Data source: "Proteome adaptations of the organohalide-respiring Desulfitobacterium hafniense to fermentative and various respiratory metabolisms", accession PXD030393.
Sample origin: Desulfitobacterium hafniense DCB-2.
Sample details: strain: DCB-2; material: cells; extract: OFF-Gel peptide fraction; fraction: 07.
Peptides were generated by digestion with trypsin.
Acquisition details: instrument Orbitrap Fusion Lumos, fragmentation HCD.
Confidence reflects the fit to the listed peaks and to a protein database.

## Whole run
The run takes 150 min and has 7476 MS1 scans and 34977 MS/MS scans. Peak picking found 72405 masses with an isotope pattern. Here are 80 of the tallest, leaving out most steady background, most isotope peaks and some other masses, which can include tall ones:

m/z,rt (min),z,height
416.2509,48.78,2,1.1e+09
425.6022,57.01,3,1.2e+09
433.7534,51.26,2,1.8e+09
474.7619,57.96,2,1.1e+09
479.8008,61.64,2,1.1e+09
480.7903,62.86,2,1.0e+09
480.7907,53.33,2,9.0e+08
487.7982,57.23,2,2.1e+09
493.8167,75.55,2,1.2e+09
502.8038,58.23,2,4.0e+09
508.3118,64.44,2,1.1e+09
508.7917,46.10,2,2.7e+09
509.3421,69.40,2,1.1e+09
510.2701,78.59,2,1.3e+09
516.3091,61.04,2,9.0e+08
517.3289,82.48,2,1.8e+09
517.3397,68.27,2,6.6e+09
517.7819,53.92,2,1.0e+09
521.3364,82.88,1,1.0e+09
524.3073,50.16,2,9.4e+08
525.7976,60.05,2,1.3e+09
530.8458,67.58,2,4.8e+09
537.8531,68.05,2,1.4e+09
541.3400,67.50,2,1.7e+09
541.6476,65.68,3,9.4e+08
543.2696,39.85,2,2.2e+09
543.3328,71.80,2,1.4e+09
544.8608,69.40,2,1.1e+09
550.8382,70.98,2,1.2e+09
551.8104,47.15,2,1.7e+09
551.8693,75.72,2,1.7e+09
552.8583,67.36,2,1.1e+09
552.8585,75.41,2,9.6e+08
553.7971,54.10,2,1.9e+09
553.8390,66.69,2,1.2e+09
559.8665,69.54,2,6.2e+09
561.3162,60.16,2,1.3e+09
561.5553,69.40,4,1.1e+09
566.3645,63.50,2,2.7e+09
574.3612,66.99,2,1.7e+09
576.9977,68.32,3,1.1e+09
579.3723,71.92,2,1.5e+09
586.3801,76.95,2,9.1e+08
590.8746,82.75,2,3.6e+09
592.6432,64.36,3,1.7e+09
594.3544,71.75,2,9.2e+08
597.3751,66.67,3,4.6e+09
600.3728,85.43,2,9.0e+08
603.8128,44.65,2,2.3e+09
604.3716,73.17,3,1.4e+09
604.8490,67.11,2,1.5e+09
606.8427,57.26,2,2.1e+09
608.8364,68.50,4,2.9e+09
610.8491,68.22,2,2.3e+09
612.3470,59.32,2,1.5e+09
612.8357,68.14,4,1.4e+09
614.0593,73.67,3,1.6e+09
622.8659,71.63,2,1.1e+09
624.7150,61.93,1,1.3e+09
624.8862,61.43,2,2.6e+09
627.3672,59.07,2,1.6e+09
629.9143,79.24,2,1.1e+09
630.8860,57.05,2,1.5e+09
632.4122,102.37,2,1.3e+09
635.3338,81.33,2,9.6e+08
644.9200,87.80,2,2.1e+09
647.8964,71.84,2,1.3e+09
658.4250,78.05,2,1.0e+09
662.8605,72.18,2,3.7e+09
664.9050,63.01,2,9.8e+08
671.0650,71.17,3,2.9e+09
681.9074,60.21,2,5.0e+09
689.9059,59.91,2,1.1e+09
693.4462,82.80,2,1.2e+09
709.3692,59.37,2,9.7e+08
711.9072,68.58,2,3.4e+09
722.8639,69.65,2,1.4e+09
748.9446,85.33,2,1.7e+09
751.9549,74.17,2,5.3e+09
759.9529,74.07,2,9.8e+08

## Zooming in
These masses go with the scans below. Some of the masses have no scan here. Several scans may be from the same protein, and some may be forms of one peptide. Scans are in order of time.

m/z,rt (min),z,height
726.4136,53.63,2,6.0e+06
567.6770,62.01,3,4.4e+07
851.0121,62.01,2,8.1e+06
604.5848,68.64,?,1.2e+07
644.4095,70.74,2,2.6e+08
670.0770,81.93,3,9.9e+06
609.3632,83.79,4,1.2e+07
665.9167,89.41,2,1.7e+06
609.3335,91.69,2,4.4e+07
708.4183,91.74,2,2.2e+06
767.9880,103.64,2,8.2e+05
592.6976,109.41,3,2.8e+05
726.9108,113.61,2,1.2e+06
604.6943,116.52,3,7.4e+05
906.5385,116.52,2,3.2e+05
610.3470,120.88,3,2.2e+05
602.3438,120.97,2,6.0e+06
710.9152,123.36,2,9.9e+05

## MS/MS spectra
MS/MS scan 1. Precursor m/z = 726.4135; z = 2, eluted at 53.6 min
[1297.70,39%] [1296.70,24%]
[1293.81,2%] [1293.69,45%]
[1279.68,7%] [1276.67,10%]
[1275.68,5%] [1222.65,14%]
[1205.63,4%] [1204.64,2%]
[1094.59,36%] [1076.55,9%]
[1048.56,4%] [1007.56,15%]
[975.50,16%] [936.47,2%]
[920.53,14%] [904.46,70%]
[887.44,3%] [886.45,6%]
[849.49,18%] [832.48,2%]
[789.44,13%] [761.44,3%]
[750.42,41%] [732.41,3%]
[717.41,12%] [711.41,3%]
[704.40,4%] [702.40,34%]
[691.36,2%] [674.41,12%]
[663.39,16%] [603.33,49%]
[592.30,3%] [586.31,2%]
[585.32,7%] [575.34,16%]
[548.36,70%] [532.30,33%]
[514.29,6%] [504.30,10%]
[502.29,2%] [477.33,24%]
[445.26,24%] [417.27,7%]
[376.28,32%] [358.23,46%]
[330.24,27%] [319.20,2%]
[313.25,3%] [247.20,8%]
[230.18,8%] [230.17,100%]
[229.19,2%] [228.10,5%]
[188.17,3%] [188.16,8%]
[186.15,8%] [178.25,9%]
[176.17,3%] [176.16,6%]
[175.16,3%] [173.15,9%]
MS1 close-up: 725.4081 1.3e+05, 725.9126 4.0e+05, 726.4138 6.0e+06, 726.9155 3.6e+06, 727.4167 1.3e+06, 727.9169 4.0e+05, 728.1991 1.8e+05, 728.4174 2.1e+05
Best candidate: [TMT6plex]-QSSAVSDATK[TMT6plex] 99%
Source protein: Flagellar hook capping protein (Dhaf_4125, B8FTP2)
Fragment matches: y1 +K[TMT6plex] 376.28; y2 +T 477.33; y3 +A 548.36; y4 +D 663.39; y5 +S 750.42; y6 +V 849.49; y7 +A 920.53; y8 +S 1007.56; y9 +S 1094.59; b1 +[TMT6plex]-Q 358.23; b2 +S 445.26; b3 +S 532.30; b4 +A 603.33; b5 +V 702.40; b6 +S 789.44; b7 +D 904.46; b8 +A 975.50; b9 +T 1076.55; y5-H2O 732.41; b3-H2O 514.29; b4-H2O 585.32; b4-NH3 586.31; b7-H2O 886.45; b7-NH3 887.44; a1 330.24; a2 417.27; a3 504.30; a4 575.34; a5 674.41; a6 761.44; a9 1048.56; prec-H2O^2+ 717.41; whole tag 230.17

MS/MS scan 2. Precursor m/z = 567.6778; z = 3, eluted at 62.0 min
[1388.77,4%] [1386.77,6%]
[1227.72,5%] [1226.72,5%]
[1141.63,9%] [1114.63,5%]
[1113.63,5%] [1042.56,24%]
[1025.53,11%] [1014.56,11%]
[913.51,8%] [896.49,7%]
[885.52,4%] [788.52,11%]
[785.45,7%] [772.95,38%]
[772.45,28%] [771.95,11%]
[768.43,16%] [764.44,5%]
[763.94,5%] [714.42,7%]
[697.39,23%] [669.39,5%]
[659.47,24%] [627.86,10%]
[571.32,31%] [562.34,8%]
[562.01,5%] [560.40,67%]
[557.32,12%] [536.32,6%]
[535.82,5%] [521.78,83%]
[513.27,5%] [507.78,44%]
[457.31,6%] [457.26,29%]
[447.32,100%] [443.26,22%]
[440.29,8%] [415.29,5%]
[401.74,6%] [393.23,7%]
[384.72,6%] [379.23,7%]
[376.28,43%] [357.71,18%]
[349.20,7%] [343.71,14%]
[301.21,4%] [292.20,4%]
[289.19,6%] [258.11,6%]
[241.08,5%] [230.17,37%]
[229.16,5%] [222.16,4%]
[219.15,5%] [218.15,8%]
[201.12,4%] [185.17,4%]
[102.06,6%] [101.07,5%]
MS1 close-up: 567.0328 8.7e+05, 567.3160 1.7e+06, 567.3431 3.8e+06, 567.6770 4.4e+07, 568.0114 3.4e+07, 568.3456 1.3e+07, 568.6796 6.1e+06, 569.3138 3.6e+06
Best candidate: [TMT6plex]-ARQEAQEVIAK[TMT6plex] 99%
Source protein: ATP synthase subunit b (atpF, Q24MN7)
Fragment matches: y1 +K[TMT6plex] 376.28; y2 +A 447.32; y3 +I 560.40; y4 +V 659.47; y5 +E 788.52; b1 +[TMT6plex]-A 301.21; b2 +R 457.31; b2^2+ 229.16; b4 +QE 714.42; b4^2+ 357.71; b5 +A 785.45; b5^2+ 393.23; b6 +Q 913.51; b6^2+ 457.26; b7 +E 1042.56; b7^2+ 521.78; b8 +V 1141.63; b8^2+ 571.32; b9^2+ +I 627.86; y9-H2O 1226.72; b2-NH3 440.29; b4-NH3 697.39; b4-NH3^2+ 349.20; b5-NH3 768.43; b5-NH3^2+ 384.72; b6-NH3 896.49; b7-NH3 1025.53; b7-NH3^2+ 513.27; a6 885.52; a7 1014.56; a8 1113.63; prec-NH3^3+ 562.01; int QE 258.11; Q immonium 101.07; E immonium 102.06; whole tag 230.17; prec-NH3^3+ isotope 562.34; a8 isotope 1114.63; y9-H2O isotope 1227.72

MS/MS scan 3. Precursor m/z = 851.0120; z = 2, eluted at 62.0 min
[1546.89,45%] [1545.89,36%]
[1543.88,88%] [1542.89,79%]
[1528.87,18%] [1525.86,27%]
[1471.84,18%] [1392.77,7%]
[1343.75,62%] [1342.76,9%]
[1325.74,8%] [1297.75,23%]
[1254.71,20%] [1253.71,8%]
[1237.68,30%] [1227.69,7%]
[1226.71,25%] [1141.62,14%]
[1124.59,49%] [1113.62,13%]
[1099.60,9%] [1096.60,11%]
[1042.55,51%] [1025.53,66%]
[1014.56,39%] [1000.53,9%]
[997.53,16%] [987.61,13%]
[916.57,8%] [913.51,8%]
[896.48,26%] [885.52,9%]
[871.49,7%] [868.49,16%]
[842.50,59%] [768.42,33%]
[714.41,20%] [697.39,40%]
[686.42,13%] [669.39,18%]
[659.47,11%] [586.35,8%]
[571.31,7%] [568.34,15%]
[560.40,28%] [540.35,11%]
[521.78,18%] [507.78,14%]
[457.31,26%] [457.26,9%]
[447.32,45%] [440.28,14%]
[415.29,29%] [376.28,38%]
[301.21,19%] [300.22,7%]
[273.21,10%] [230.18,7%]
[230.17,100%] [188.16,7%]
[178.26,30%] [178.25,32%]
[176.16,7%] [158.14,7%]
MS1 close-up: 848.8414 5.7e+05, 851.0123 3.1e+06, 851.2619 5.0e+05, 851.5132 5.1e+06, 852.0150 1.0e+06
The same neutral mass as scan 2, at another charge and at about the same time. Shared peaks include scan 2's b7, b7^2+, b8, b8^2+, y1, y2, y3 and y4.
Best candidate: [TMT6plex]-ARQEAQEVIAK[TMT6plex] 99%
Source protein: ATP synthase subunit b (atpF, Q24MN7)
Fragment matches: y1 +K[TMT6plex] 376.28; y2 +A 447.32; y3 +I 560.40; y4 +V 659.47; y6 +QE 916.57; y7 +A 987.61; b1 +[TMT6plex]-A 301.21; b2 +R 457.31; b4 +QE 714.41; b6 +AQ 913.51; b6^2+ 457.26; b7 +E 1042.55; b7^2+ 521.78; b8 +V 1141.62; b8^2+ 571.31; b9 +I 1254.71; b10 +A 1325.74; y9-H2O 1226.71; y9-NH3 1227.69; b2-NH3 440.28; b3-NH3 568.34; b4-NH3 697.39; b5-NH3 768.42; b6-NH3 896.48; b7-NH3 1025.53; b8-NH3 1124.59; b9-NH3 1237.68; a1 273.21; a4 686.42; a6 885.52; a7 1014.56; a8 1113.62; a10 1297.75; prec-NH3^2+ 842.50; whole tag 230.17

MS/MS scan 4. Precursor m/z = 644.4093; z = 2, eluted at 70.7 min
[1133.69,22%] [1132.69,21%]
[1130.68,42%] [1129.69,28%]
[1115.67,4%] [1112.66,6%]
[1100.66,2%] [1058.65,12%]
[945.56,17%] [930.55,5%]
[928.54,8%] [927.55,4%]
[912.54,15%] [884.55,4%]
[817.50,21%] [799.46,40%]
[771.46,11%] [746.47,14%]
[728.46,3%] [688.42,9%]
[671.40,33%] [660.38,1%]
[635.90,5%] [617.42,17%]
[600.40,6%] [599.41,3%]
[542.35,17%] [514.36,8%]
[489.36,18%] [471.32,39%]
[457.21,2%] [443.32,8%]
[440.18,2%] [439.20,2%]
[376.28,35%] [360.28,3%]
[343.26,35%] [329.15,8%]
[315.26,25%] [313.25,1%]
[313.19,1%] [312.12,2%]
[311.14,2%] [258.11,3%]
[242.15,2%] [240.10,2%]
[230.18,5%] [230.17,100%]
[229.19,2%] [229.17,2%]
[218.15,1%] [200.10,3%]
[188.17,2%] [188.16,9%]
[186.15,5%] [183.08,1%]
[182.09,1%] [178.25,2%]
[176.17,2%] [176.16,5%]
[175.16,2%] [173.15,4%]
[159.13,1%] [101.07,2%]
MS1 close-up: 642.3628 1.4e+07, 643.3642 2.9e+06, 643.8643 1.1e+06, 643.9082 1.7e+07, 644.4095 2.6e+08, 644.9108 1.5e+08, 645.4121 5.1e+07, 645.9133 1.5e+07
Best candidate: [TMT6plex]-LQAEQIK[TMT6plex] 99%
Source protein: ATP synthase subunit b (atpF, Q24MN7)
Fragment matches: y1 +K[TMT6plex] 376.28; y2 +I 489.36; y3 +Q 617.42; y4 +E 746.47; y5 +A 817.50; y6 +Q 945.56; b1 +[TMT6plex]-L 343.26; b2 +Q 471.32; b3 +A 542.35; b4 +E 671.40; b5 +Q 799.46; b6 +I 912.54; y3-H2O 599.41; y3-NH3 600.40; y4-H2O 728.46; y6-H2O 927.55; y6-NH3 928.54; a1 315.26; a2 443.32; a3 514.36; a5 771.46; a6 884.55; prec-NH3^2+ 635.90; int QA 200.10; int EQ-H2O 240.10; int QI 242.15; int EQ 258.11; int QAE-H2O 311.14; int QAE 329.15; int QAEQ 457.21; Q immonium 101.07; whole tag 230.17

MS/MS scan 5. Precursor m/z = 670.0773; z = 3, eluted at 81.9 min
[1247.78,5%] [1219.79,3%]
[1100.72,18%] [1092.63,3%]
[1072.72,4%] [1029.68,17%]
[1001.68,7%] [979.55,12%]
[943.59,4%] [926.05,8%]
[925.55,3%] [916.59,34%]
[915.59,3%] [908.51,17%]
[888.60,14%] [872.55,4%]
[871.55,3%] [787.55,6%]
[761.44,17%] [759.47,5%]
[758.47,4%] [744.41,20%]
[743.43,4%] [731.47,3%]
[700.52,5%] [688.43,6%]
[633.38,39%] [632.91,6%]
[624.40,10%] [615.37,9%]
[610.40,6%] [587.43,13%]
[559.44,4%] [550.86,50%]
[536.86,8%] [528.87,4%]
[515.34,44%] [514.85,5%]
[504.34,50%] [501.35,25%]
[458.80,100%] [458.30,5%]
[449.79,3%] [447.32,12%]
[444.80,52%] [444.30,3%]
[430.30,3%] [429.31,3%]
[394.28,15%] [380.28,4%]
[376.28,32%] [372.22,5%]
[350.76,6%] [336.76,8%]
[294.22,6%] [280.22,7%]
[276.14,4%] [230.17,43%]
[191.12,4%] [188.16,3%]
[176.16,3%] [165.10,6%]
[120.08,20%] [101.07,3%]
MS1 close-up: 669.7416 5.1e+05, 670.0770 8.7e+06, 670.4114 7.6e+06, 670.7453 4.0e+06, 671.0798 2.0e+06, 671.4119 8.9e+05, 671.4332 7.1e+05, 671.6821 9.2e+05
Best candidate: [TMT6plex]-K[TMT6plex]ISEIAFQEGAK[TMT6plex] 99%
Source protein: Peptidase M29 aminopeptidase II (Dhaf_2902, B8FYK2)
Fragment matches: y1 +K[TMT6plex] 376.28; y2 +A 447.32; y3 +G 504.34; y4 +E 633.38; y5 +Q 761.44; y6 +F 908.51; y7 +A 979.55; y8 +I 1092.63; b1 +[TMT6plex]-K[TMT6plex] 587.43; b1^2+ 294.22; b2 +I 700.52; b2^2+ 350.76; b3 +S 787.55; b3^2+ 394.28; b4 +E 916.59; b4^2+ 458.80; b5 +I 1029.68; b5^2+ 515.34; b6 +A 1100.72; b6^2+ 550.86; b7 +F 1247.78; b7^2+ 624.40; b8^2+ +Q 688.43; y2-H2O 429.31; y4-H2O 615.37; y5-H2O 743.43; y5-NH3 744.41; y5-H2O^2+ 372.22; b4-H2O^2+ 449.79; a1 559.44; a4 888.60; a5 1001.68; a6 1072.72; a7 1219.79; int FQ 276.14; Q immonium 101.07; F immonium 120.08; whole tag 230.17

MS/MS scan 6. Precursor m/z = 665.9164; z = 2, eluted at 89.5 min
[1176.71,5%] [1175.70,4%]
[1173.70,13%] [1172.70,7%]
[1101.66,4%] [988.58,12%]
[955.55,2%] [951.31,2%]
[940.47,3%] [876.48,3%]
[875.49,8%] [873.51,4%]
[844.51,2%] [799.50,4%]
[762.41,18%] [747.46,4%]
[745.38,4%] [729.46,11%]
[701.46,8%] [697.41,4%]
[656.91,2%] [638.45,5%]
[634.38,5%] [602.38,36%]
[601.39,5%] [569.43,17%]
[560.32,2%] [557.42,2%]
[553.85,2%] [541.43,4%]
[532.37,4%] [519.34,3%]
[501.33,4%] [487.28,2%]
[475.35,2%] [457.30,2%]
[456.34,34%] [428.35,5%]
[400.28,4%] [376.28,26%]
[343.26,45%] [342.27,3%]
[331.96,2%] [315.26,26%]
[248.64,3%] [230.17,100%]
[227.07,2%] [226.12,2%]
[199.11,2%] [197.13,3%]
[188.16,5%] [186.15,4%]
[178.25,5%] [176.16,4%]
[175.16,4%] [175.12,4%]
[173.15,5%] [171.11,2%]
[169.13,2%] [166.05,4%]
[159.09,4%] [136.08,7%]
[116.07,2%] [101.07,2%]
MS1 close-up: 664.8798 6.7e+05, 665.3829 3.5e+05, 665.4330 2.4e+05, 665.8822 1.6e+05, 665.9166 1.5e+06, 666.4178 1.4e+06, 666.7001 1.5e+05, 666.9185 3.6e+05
Best candidate: no peptide assigned

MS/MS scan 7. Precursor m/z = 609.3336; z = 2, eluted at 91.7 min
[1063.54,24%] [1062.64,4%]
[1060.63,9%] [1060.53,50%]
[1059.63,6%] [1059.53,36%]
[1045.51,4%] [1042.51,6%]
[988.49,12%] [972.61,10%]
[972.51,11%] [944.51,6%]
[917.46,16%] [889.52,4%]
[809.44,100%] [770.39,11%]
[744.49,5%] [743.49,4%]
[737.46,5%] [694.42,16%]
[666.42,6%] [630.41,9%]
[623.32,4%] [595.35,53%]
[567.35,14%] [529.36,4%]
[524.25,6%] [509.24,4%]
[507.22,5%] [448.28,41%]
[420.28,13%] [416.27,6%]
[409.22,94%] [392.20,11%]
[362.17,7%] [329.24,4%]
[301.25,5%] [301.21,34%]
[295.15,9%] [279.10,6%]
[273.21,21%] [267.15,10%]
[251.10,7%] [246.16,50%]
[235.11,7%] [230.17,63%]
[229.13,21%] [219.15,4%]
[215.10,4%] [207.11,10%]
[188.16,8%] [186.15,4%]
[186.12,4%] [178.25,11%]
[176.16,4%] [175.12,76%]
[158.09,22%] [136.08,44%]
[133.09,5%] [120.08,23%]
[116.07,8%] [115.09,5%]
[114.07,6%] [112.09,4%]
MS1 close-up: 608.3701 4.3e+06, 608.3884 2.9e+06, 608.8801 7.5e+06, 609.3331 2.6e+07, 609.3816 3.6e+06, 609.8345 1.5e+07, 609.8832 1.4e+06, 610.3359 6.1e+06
Best candidate: [TMT6plex]-AFFVDYAR 99%
Source protein: Peptidase M29 aminopeptidase II (Dhaf_2902, B8FYK2)
Fragment matches: y1 +R 175.12; y2 +A 246.16; y3 +Y 409.22; y4 +D 524.25; y5 +V 623.32; y6 +F 770.39; y7 +F 917.46; b1 +[TMT6plex]-A 301.21; b2 +F 448.28; b3 +F 595.35; b4 +V 694.42; b5 +D 809.44; b6 +Y 972.51; y1-NH3 158.09; y2-NH3 229.13; y3-NH3 392.20; y4-NH3 507.22; a1 273.21; a2 420.28; a3 567.35; a4 666.42; a6 944.51; int YA-CO 207.11; int VD 215.10; int YA 235.11; int DY-CO 251.10; int FF-CO 267.15; int DY 279.10; int FF 295.15; int FVD 362.17; int FFVD 509.24; R-NH3 immonium 112.09; F immonium 120.08; Y immonium 136.08; whole tag 230.17

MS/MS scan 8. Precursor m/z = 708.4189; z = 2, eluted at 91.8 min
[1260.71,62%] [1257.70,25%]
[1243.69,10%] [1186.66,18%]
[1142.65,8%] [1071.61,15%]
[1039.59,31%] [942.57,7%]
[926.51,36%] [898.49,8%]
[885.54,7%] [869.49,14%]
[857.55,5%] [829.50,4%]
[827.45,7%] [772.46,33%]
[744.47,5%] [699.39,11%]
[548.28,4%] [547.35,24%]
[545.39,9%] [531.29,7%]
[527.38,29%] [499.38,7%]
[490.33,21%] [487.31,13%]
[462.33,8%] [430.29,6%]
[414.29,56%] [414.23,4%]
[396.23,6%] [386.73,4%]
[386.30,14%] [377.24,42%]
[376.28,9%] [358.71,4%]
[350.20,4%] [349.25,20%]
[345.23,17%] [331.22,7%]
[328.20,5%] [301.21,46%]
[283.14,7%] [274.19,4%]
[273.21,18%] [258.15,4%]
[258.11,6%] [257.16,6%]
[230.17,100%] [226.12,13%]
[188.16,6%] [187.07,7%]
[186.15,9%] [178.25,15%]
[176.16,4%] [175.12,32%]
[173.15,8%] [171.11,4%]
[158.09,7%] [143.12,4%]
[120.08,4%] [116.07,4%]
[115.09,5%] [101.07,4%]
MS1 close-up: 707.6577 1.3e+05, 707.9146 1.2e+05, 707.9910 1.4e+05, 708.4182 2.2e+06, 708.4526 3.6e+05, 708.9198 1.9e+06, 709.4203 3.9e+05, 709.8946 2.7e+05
Best candidate: [TMT6plex]-FLGPQIGEAVR 99%
Source protein: PAS modulated sigma54 specific transcriptional regulator, Fis family (Dhaf_2509, B8FUC3)
Fragment matches: y1 +R 175.12; y2 +V 274.19; y3 +A 345.23; y5 +GE 531.29; y8 +PQI 869.49; y9 +G 926.51; y10 +L 1039.59; b1 +[TMT6plex]-F 377.24; b2 +L 490.33; b3 +G 547.35; b5 +PQ 772.46; b6 +I 885.54; b7 +G 942.57; b8 +E 1071.61; b9 +A 1142.65; y1-NH3 158.09; y2-NH3 257.16; y3-NH3 328.20; a1 349.25; a2 462.33; a5 744.47; a6 857.55; int GEA 258.11; int GPQ 283.14; int LGPQ 396.23; Q immonium 101.07; F immonium 120.08; whole tag 230.17

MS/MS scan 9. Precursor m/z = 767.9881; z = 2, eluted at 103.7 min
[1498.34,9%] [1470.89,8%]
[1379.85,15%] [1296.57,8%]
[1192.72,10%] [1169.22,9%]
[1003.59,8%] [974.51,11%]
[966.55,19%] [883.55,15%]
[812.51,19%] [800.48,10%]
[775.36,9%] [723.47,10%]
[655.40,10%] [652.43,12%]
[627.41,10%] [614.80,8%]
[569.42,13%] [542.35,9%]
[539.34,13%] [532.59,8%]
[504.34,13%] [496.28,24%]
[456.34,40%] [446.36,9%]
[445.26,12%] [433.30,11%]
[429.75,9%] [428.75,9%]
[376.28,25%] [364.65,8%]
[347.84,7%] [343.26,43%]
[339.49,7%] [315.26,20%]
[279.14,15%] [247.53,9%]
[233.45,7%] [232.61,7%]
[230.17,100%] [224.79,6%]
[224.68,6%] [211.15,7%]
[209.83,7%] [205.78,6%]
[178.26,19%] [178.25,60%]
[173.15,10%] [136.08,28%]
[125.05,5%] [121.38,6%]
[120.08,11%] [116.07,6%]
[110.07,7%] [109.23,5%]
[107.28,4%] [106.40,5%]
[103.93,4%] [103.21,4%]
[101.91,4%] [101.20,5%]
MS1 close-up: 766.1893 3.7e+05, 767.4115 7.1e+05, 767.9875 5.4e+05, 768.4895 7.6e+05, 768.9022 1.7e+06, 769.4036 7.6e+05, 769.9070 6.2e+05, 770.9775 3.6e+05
Best candidate: [TMT6plex]-ILIENALYK[TMT6plex] 99%
Source protein: PAS modulated sigma54 specific transcriptional regulator, Fis family (Dhaf_2509, B8FUC3)
Fragment matches: y1 +K[TMT6plex] 376.28; y2 +Y 539.34; y3 +L 652.43; y4 +A 723.47; y6 +EN 966.55; y8 +LI 1192.72; b1 +[TMT6plex]-I 343.26; b2 +L 456.34; b3 +I 569.42; b5 +EN 812.51; b6 +A 883.55; a1 315.26; Y immonium 136.08; whole tag 230.17

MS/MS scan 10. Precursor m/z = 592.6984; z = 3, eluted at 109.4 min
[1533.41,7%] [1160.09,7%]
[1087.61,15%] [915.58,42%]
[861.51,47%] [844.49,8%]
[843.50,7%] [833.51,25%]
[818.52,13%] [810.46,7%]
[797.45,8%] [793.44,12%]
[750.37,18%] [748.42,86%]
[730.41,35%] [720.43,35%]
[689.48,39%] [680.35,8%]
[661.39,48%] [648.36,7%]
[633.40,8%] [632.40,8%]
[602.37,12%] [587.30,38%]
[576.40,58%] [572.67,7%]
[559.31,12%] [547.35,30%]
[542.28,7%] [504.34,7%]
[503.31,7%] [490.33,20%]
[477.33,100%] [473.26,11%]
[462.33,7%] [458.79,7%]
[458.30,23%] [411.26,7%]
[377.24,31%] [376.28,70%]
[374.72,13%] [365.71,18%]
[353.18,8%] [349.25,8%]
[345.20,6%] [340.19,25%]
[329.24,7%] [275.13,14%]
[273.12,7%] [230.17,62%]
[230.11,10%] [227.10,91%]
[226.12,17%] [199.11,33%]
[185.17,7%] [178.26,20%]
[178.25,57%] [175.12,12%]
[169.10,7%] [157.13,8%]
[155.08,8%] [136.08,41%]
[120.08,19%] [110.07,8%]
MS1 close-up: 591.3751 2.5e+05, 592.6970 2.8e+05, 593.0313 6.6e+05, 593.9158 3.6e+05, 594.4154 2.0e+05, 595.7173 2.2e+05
Best candidate: [TMT6plex]-FIGNSLPELVTK[TMT6plex] 99%
Source protein: Uncharacterized protein (Dhaf_1376, B8G2B4)
Fragment matches: y1 +K[TMT6plex] 376.28; y2 +T 477.33; y3 +V 576.40; y4 +L 689.48; y5 +E 818.52; y6 +P 915.58; b1 +[TMT6plex]-F 377.24; b2 +I 490.33; b3 +G 547.35; b4 +N 661.39; b5 +S 748.42; b6 +L 861.51; b8 +PE 1087.61; b5-H2O 730.41; b6-H2O 843.50; a1 349.25; a2 462.33; a4 633.40; a5 720.43; a6 833.51; int PE-CO 199.11; int PE 227.10; int LPE 340.19; F immonium 120.08; whole tag 230.17

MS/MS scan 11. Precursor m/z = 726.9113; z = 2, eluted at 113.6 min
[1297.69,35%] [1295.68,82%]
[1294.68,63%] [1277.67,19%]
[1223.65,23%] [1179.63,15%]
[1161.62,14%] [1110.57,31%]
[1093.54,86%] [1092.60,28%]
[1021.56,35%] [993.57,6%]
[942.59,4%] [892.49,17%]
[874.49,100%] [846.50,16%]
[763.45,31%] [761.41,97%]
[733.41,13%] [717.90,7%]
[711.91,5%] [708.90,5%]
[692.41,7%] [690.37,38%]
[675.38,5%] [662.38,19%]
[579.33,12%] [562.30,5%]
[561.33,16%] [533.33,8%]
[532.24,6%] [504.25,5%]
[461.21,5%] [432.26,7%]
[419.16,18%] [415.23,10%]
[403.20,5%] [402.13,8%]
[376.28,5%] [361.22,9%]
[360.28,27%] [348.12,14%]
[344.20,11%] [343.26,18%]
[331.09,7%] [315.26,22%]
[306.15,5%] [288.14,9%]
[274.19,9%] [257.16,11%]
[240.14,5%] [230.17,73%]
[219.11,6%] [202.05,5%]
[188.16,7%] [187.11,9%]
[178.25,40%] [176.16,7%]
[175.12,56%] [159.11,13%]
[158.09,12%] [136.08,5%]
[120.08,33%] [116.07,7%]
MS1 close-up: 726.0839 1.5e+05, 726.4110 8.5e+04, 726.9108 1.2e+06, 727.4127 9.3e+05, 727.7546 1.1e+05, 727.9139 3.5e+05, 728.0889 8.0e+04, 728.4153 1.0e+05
Best candidate: [TMT6plex]-LW[Dioxidation]EAIFASVR 90%
Source protein: Peptidase M29 aminopeptidase II (Dhaf_2902, B8FYK2)
Fragment matches: y1 +R 175.12; y2 +V 274.19; y3 +S 361.22; y4 +A 432.26; y5 +F 579.33; y6 +I 692.41; y7 +A 763.45; y8 +E 892.49; y9 +W[Dioxidation] 1110.57; b1 +[TMT6plex]-L 343.26; b2 +W[Dioxidation] 561.33; b3 +E 690.37; b4 +A 761.41; b5 +I 874.49; b6 +F 1021.56; b7 +A 1092.60; b8 +S 1179.63; y1-NH3 158.09; y2-NH3 257.16; y3-NH3 344.20; y4-NH3 415.23; y5-NH3 562.30; y9-NH3 1093.54; b8-H2O 1161.62; a1 315.26; a2 533.33; a3 662.38; a4 733.41; a5 846.50; a6 993.57; prec-H2O^2+ 717.90; int SV-CO 159.11; int SV 187.11; int FA 219.11; int FAS-H2O 288.14; int FAS 306.15; int W[Dioxidation]E 348.12; int W[Dioxidation]EA 419.16; int W[Dioxidation]EAI 532.24; F immonium 120.08; whole tag 230.17

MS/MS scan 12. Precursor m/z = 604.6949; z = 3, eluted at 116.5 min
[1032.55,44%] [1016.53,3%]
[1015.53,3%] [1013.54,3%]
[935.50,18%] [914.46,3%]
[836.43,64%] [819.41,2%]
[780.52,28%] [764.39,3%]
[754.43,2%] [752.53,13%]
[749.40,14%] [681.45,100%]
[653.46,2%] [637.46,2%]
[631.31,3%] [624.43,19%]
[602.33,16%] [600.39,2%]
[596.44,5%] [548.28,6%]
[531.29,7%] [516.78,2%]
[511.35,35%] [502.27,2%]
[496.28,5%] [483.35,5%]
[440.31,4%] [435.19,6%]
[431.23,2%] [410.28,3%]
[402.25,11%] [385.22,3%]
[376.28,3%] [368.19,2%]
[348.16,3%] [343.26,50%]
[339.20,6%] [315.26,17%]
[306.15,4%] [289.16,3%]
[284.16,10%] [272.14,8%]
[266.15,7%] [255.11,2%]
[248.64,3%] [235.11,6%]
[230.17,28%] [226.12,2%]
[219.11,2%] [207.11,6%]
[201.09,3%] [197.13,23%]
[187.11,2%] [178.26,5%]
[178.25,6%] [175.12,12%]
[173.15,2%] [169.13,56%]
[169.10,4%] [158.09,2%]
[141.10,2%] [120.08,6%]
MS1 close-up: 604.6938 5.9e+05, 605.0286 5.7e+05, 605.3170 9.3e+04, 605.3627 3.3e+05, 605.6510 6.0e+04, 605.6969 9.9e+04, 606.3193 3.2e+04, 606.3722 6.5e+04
Best candidate: [TMT6plex]-LPALGVPVSFAEINR 99%
Source protein: Pyruvate phosphate dikinase PEP/pyruvate-binding (Dhaf_1046, B8FZN2)
Fragment matches: y1 +R 175.12; y2 +N 289.16; y3 +I 402.25; y4 +E 531.29; y4^2+ 266.15; y5 +A 602.33; y6 +F 749.40; y7 +S 836.43; y8 +V 935.50; y9 +P 1032.55; y9^2+ 516.78; b1 +[TMT6plex]-L 343.26; b2 +P 440.31; b3 +A 511.35; b4 +L 624.43; b5 +G 681.45; b6 +V 780.52; y1-NH3 158.09; y2-NH3 272.14; y3-NH3 385.22; y7-NH3 819.41; y9-NH3 1015.53; a1 315.26; a3 483.35; a4 596.44; a5 653.46; a6 752.53; int PA-CO 141.10; int PA 169.10; int VP-CO 169.13; int VS 187.11; int VP 197.13; int AE 201.09; int SF-CO 207.11; int FA 219.11; int SF 235.11; int PVS 284.16; int SFA 306.15; int PALG 339.20; int FAE 348.16; int PVSF 431.23; int SFAE 435.19; int PVSFA 502.27; int PVSFAE 631.31; F immonium 120.08; whole tag 230.17; y9-NH3 isotope 1016.53

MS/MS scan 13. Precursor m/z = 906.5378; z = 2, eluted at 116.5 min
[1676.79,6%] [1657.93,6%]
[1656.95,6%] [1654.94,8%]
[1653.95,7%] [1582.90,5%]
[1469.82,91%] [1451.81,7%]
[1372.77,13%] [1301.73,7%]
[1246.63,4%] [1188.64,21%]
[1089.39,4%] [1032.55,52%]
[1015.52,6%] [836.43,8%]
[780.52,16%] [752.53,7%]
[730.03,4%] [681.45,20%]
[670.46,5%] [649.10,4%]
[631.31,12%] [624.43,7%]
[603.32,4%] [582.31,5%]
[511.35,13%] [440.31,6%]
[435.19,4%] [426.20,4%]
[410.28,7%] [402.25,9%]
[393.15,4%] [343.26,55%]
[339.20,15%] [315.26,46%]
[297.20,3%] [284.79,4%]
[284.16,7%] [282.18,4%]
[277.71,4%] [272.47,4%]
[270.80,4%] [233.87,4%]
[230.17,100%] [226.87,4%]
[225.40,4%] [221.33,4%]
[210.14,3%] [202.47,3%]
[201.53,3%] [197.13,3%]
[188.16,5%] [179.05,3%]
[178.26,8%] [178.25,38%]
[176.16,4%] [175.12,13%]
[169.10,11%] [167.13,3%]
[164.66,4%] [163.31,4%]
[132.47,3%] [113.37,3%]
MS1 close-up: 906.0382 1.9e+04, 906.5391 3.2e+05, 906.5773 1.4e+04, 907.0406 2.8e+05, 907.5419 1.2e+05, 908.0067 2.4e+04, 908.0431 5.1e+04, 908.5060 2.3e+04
The same neutral mass as scan 12, at another charge and at about the same time. Shared peaks include that scan's b3, b4, b5, b6, y1, y3, y7 and y9.
Best candidate: [TMT6plex]-LPALGVPVSFAEINR 99%
Source protein: Pyruvate phosphate dikinase PEP/pyruvate-binding (Dhaf_1046, B8FZN2)
Fragment matches: y1 +R 175.12; y3 +IN 402.25; y7 836.43; y9 +PV 1032.55; y11 +GV 1188.64; y12 +L 1301.73; y13 +A 1372.77; y14 +P 1469.82; b1 +[TMT6plex]-L 343.26; b2 +P 440.31; b3 +A 511.35; b4 +L 624.43; b5 +G 681.45; b6 +V 780.52; y9-NH3 1015.52; y14-H2O 1451.81; a1 315.26; a6 752.53; int PA 169.10; int VP 197.13; int PAL 282.18; int PVS 284.16; int PALG 339.20; int SFAE 435.19; int PVSFAE 631.31; whole tag 230.17

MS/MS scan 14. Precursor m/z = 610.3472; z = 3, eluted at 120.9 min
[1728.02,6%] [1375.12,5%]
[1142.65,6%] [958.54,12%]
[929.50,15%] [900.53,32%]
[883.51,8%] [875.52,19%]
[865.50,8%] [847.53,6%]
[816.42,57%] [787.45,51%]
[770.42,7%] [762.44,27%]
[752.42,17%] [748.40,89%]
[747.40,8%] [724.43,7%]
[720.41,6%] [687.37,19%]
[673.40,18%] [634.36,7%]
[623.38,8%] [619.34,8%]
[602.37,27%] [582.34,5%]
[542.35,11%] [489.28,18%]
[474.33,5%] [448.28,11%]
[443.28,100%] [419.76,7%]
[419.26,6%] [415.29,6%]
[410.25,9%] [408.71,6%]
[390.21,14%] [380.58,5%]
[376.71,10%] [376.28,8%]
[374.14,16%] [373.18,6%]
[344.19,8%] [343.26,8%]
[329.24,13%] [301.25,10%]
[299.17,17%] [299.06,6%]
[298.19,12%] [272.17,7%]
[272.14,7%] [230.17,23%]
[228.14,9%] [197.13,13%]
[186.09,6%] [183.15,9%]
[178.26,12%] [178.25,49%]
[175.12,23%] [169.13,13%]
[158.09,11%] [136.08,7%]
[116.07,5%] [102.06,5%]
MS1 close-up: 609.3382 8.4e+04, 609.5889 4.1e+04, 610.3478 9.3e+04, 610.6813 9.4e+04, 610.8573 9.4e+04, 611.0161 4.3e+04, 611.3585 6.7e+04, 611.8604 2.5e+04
Best candidate: [TMT6plex]-VNPM[Oxidation]EIINALVTNR 99%
Source protein: PAS modulated sigma54 specific transcriptional regulator, Fis family (Dhaf_2509, B8FUC3)
Fragment matches: y1 +R 175.12; y3 +TN 390.21; y4 +V 489.28; y5 +L 602.37; y6 +A 673.40; y7 +N 787.45; y8 +I 900.53; y10 +EI 1142.65; b1 +[TMT6plex]-V 329.24; b2 +N 443.28; b4 +PM[Oxidation] 687.37; b5 +E 816.42; b6 +I 929.50; y1-NH3 158.09; y2-NH3 272.14; y3-NH3 373.18; y7-NH3 770.42; y8-NH3 883.51; b4-CH4SO 623.38; b5-CH4SO 752.42; b6-CH4SO 865.50; a1 301.25; a2 415.29; int NA 186.09; int IN 228.14; int INA 299.17; int PM[Oxidation]E 374.14; E immonium 102.06; whole tag 230.17

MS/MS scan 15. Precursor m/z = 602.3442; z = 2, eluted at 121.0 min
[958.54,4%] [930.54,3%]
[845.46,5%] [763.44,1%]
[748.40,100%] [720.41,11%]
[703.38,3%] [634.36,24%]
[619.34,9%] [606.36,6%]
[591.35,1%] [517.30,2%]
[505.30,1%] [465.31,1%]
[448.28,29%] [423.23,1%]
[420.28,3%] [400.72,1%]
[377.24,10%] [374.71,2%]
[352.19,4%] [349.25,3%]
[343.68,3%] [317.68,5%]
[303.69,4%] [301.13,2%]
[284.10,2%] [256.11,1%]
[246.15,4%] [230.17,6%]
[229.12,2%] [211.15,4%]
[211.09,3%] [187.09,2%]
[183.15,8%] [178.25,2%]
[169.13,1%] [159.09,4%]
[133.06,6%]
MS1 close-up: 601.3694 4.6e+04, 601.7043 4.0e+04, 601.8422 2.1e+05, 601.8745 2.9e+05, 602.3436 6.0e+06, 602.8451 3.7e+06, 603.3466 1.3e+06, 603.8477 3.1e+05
Best candidate: [TMT6plex]-FAWNPLIN 99%
Source protein: ATP synthase subunit b (atpF, Q24MN7)
Fragment matches: y1 +N 133.06; y2 +I 246.15; b1 +[TMT6plex]-F 377.24; b2 +A 448.28; b3 +W 634.36; b4 +N 748.40; b5 +P 845.46; b6 +L 958.54; y2-NH3 229.12; a1 349.25; a2 420.28; a3 606.36; a4 720.41; a6 930.54; int PL-CO 183.15; int PL 211.15; int WN 301.13; W immonium 159.09; whole tag 230.17

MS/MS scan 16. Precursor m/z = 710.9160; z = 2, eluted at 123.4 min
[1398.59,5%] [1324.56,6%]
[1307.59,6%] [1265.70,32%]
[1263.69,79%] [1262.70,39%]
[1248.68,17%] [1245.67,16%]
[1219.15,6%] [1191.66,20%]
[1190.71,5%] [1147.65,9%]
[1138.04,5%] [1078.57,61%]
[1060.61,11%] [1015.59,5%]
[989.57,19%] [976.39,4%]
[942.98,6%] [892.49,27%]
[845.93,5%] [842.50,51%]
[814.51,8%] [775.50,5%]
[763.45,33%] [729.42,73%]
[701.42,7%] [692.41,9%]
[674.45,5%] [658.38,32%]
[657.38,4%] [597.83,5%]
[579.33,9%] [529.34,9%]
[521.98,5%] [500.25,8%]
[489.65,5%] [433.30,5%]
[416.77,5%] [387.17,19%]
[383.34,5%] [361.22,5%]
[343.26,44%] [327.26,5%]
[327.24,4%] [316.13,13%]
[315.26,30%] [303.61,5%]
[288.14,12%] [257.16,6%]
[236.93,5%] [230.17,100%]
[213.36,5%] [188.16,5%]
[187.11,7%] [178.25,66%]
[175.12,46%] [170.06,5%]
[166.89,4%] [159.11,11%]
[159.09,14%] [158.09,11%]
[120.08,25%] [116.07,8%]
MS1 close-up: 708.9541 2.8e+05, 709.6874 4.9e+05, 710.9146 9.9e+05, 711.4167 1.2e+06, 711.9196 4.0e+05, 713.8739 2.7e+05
Against scan 11, the neutral mass is about 31.99 Da lighter. Recurring here: scan 11's b1, y1, y3, y5, y6, y7 and y8. Moved by the same mass: scan 11's b2 to 529.34, b3 to 658.38, b4 to 729.42, b5 to 842.50, b6 to 989.57.
Best candidate: [TMT6plex]-LWEAIFASVR 99%
Source protein: Peptidase M29 aminopeptidase II (Dhaf_2902, B8FYK2)
Fragment matches: y1 +R 175.12; y3 +SV 361.22; y5 +FA 579.33; y6 +I 692.41; y7 +A 763.45; y8 +E 892.49; y9 +W 1078.57; b1 +[TMT6plex]-L 343.26; b2 +W 529.34; b3 +E 658.38; b4 +A 729.42; b5 +I 842.50; b6 +F 989.57; b7 +A 1060.61; b8 +S 1147.65; y1-NH3 158.09; y2-NH3 257.16; a1 315.26; a4 701.42; a5 814.51; int SV-CO 159.11; int SV 187.11; int WE-CO 288.14; int WE 316.13; int WEA 387.17; int WEAI 500.25; F immonium 120.08; W immonium 159.09; whole tag 230.17

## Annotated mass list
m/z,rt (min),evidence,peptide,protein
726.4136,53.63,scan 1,[TMT6plex]-QSSAVSDATK[TMT6plex],Flagellar hook capping protein (B8FTP2)
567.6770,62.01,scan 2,[TMT6plex]-ARQEAQEVIAK[TMT6plex],atpF
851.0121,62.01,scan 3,[TMT6plex]-ARQEAQEVIAK[TMT6plex],atpF
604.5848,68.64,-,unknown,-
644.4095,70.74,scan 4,[TMT6plex]-LQAEQIK[TMT6plex],atpF
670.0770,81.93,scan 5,[TMT6plex]-K[TMT6plex]ISEIAFQEGAK[TMT6plex],Peptidase M29 aminopeptidase II (B8FYK2)
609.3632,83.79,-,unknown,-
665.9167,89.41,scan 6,unknown,-
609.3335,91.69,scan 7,[TMT6plex]-AFFVDYAR,Peptidase M29 aminopeptidase II (B8FYK2)
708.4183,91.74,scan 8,[TMT6plex]-FLGPQIGEAVR,"PAS modulated sigma54 specific transcriptional regulator, Fis family (B8FUC3)"
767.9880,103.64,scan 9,[TMT6plex]-ILIENALYK[TMT6plex],"PAS modulated sigma54 specific transcriptional regulator, Fis family (B8FUC3)"
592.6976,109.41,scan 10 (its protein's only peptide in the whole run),[TMT6plex]-FIGNSLPELVTK[TMT6plex],Uncharacterized protein (B8G2B4) (rests on one peptide)
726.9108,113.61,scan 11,[TMT6plex]-LW[Dioxidation]EAIFASVR,Peptidase M29 aminopeptidase II (B8FYK2)
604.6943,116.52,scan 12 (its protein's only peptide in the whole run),[TMT6plex]-LPALGVPVSFAEINR,Pyruvate phosphate dikinase PEP/pyruvate-binding (B8FZN2) (rests on one peptide)
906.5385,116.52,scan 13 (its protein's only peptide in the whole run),[TMT6plex]-LPALGVPVSFAEINR,Pyruvate phosphate dikinase PEP/pyruvate-binding (B8FZN2) (rests on one peptide)
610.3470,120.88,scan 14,[TMT6plex]-VNPM[Oxidation]EIINALVTNR,"PAS modulated sigma54 specific transcriptional regulator, Fis family (B8FUC3)"
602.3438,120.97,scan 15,[TMT6plex]-FAWNPLIN,atpF
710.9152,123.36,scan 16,[TMT6plex]-LWEAIFASVR,Peptidase M29 aminopeptidase II (B8FYK2)

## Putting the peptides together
- Scans 2, 3, 4 and 15: 3 peptides of ATP synthase subunit b (atpF, Q24MN7). These scans cover residues 27-34, 55-61 and 71-81 of its 164 residues.
- Scans 5, 7, 11 and 16: 3 peptides of Peptidase M29 aminopeptidase II (Dhaf_2902, B8FYK2). These scans cover residues 40-51, 84-91 and 167-176 of its 409 residues.
- Scans 8, 9 and 14: 3 peptides of PAS modulated sigma54 specific transcriptional regulator, Fis family (Dhaf_2509, B8FUC3). These scans cover residues 295-305, 346-359 and 651-659 of its 696 residues.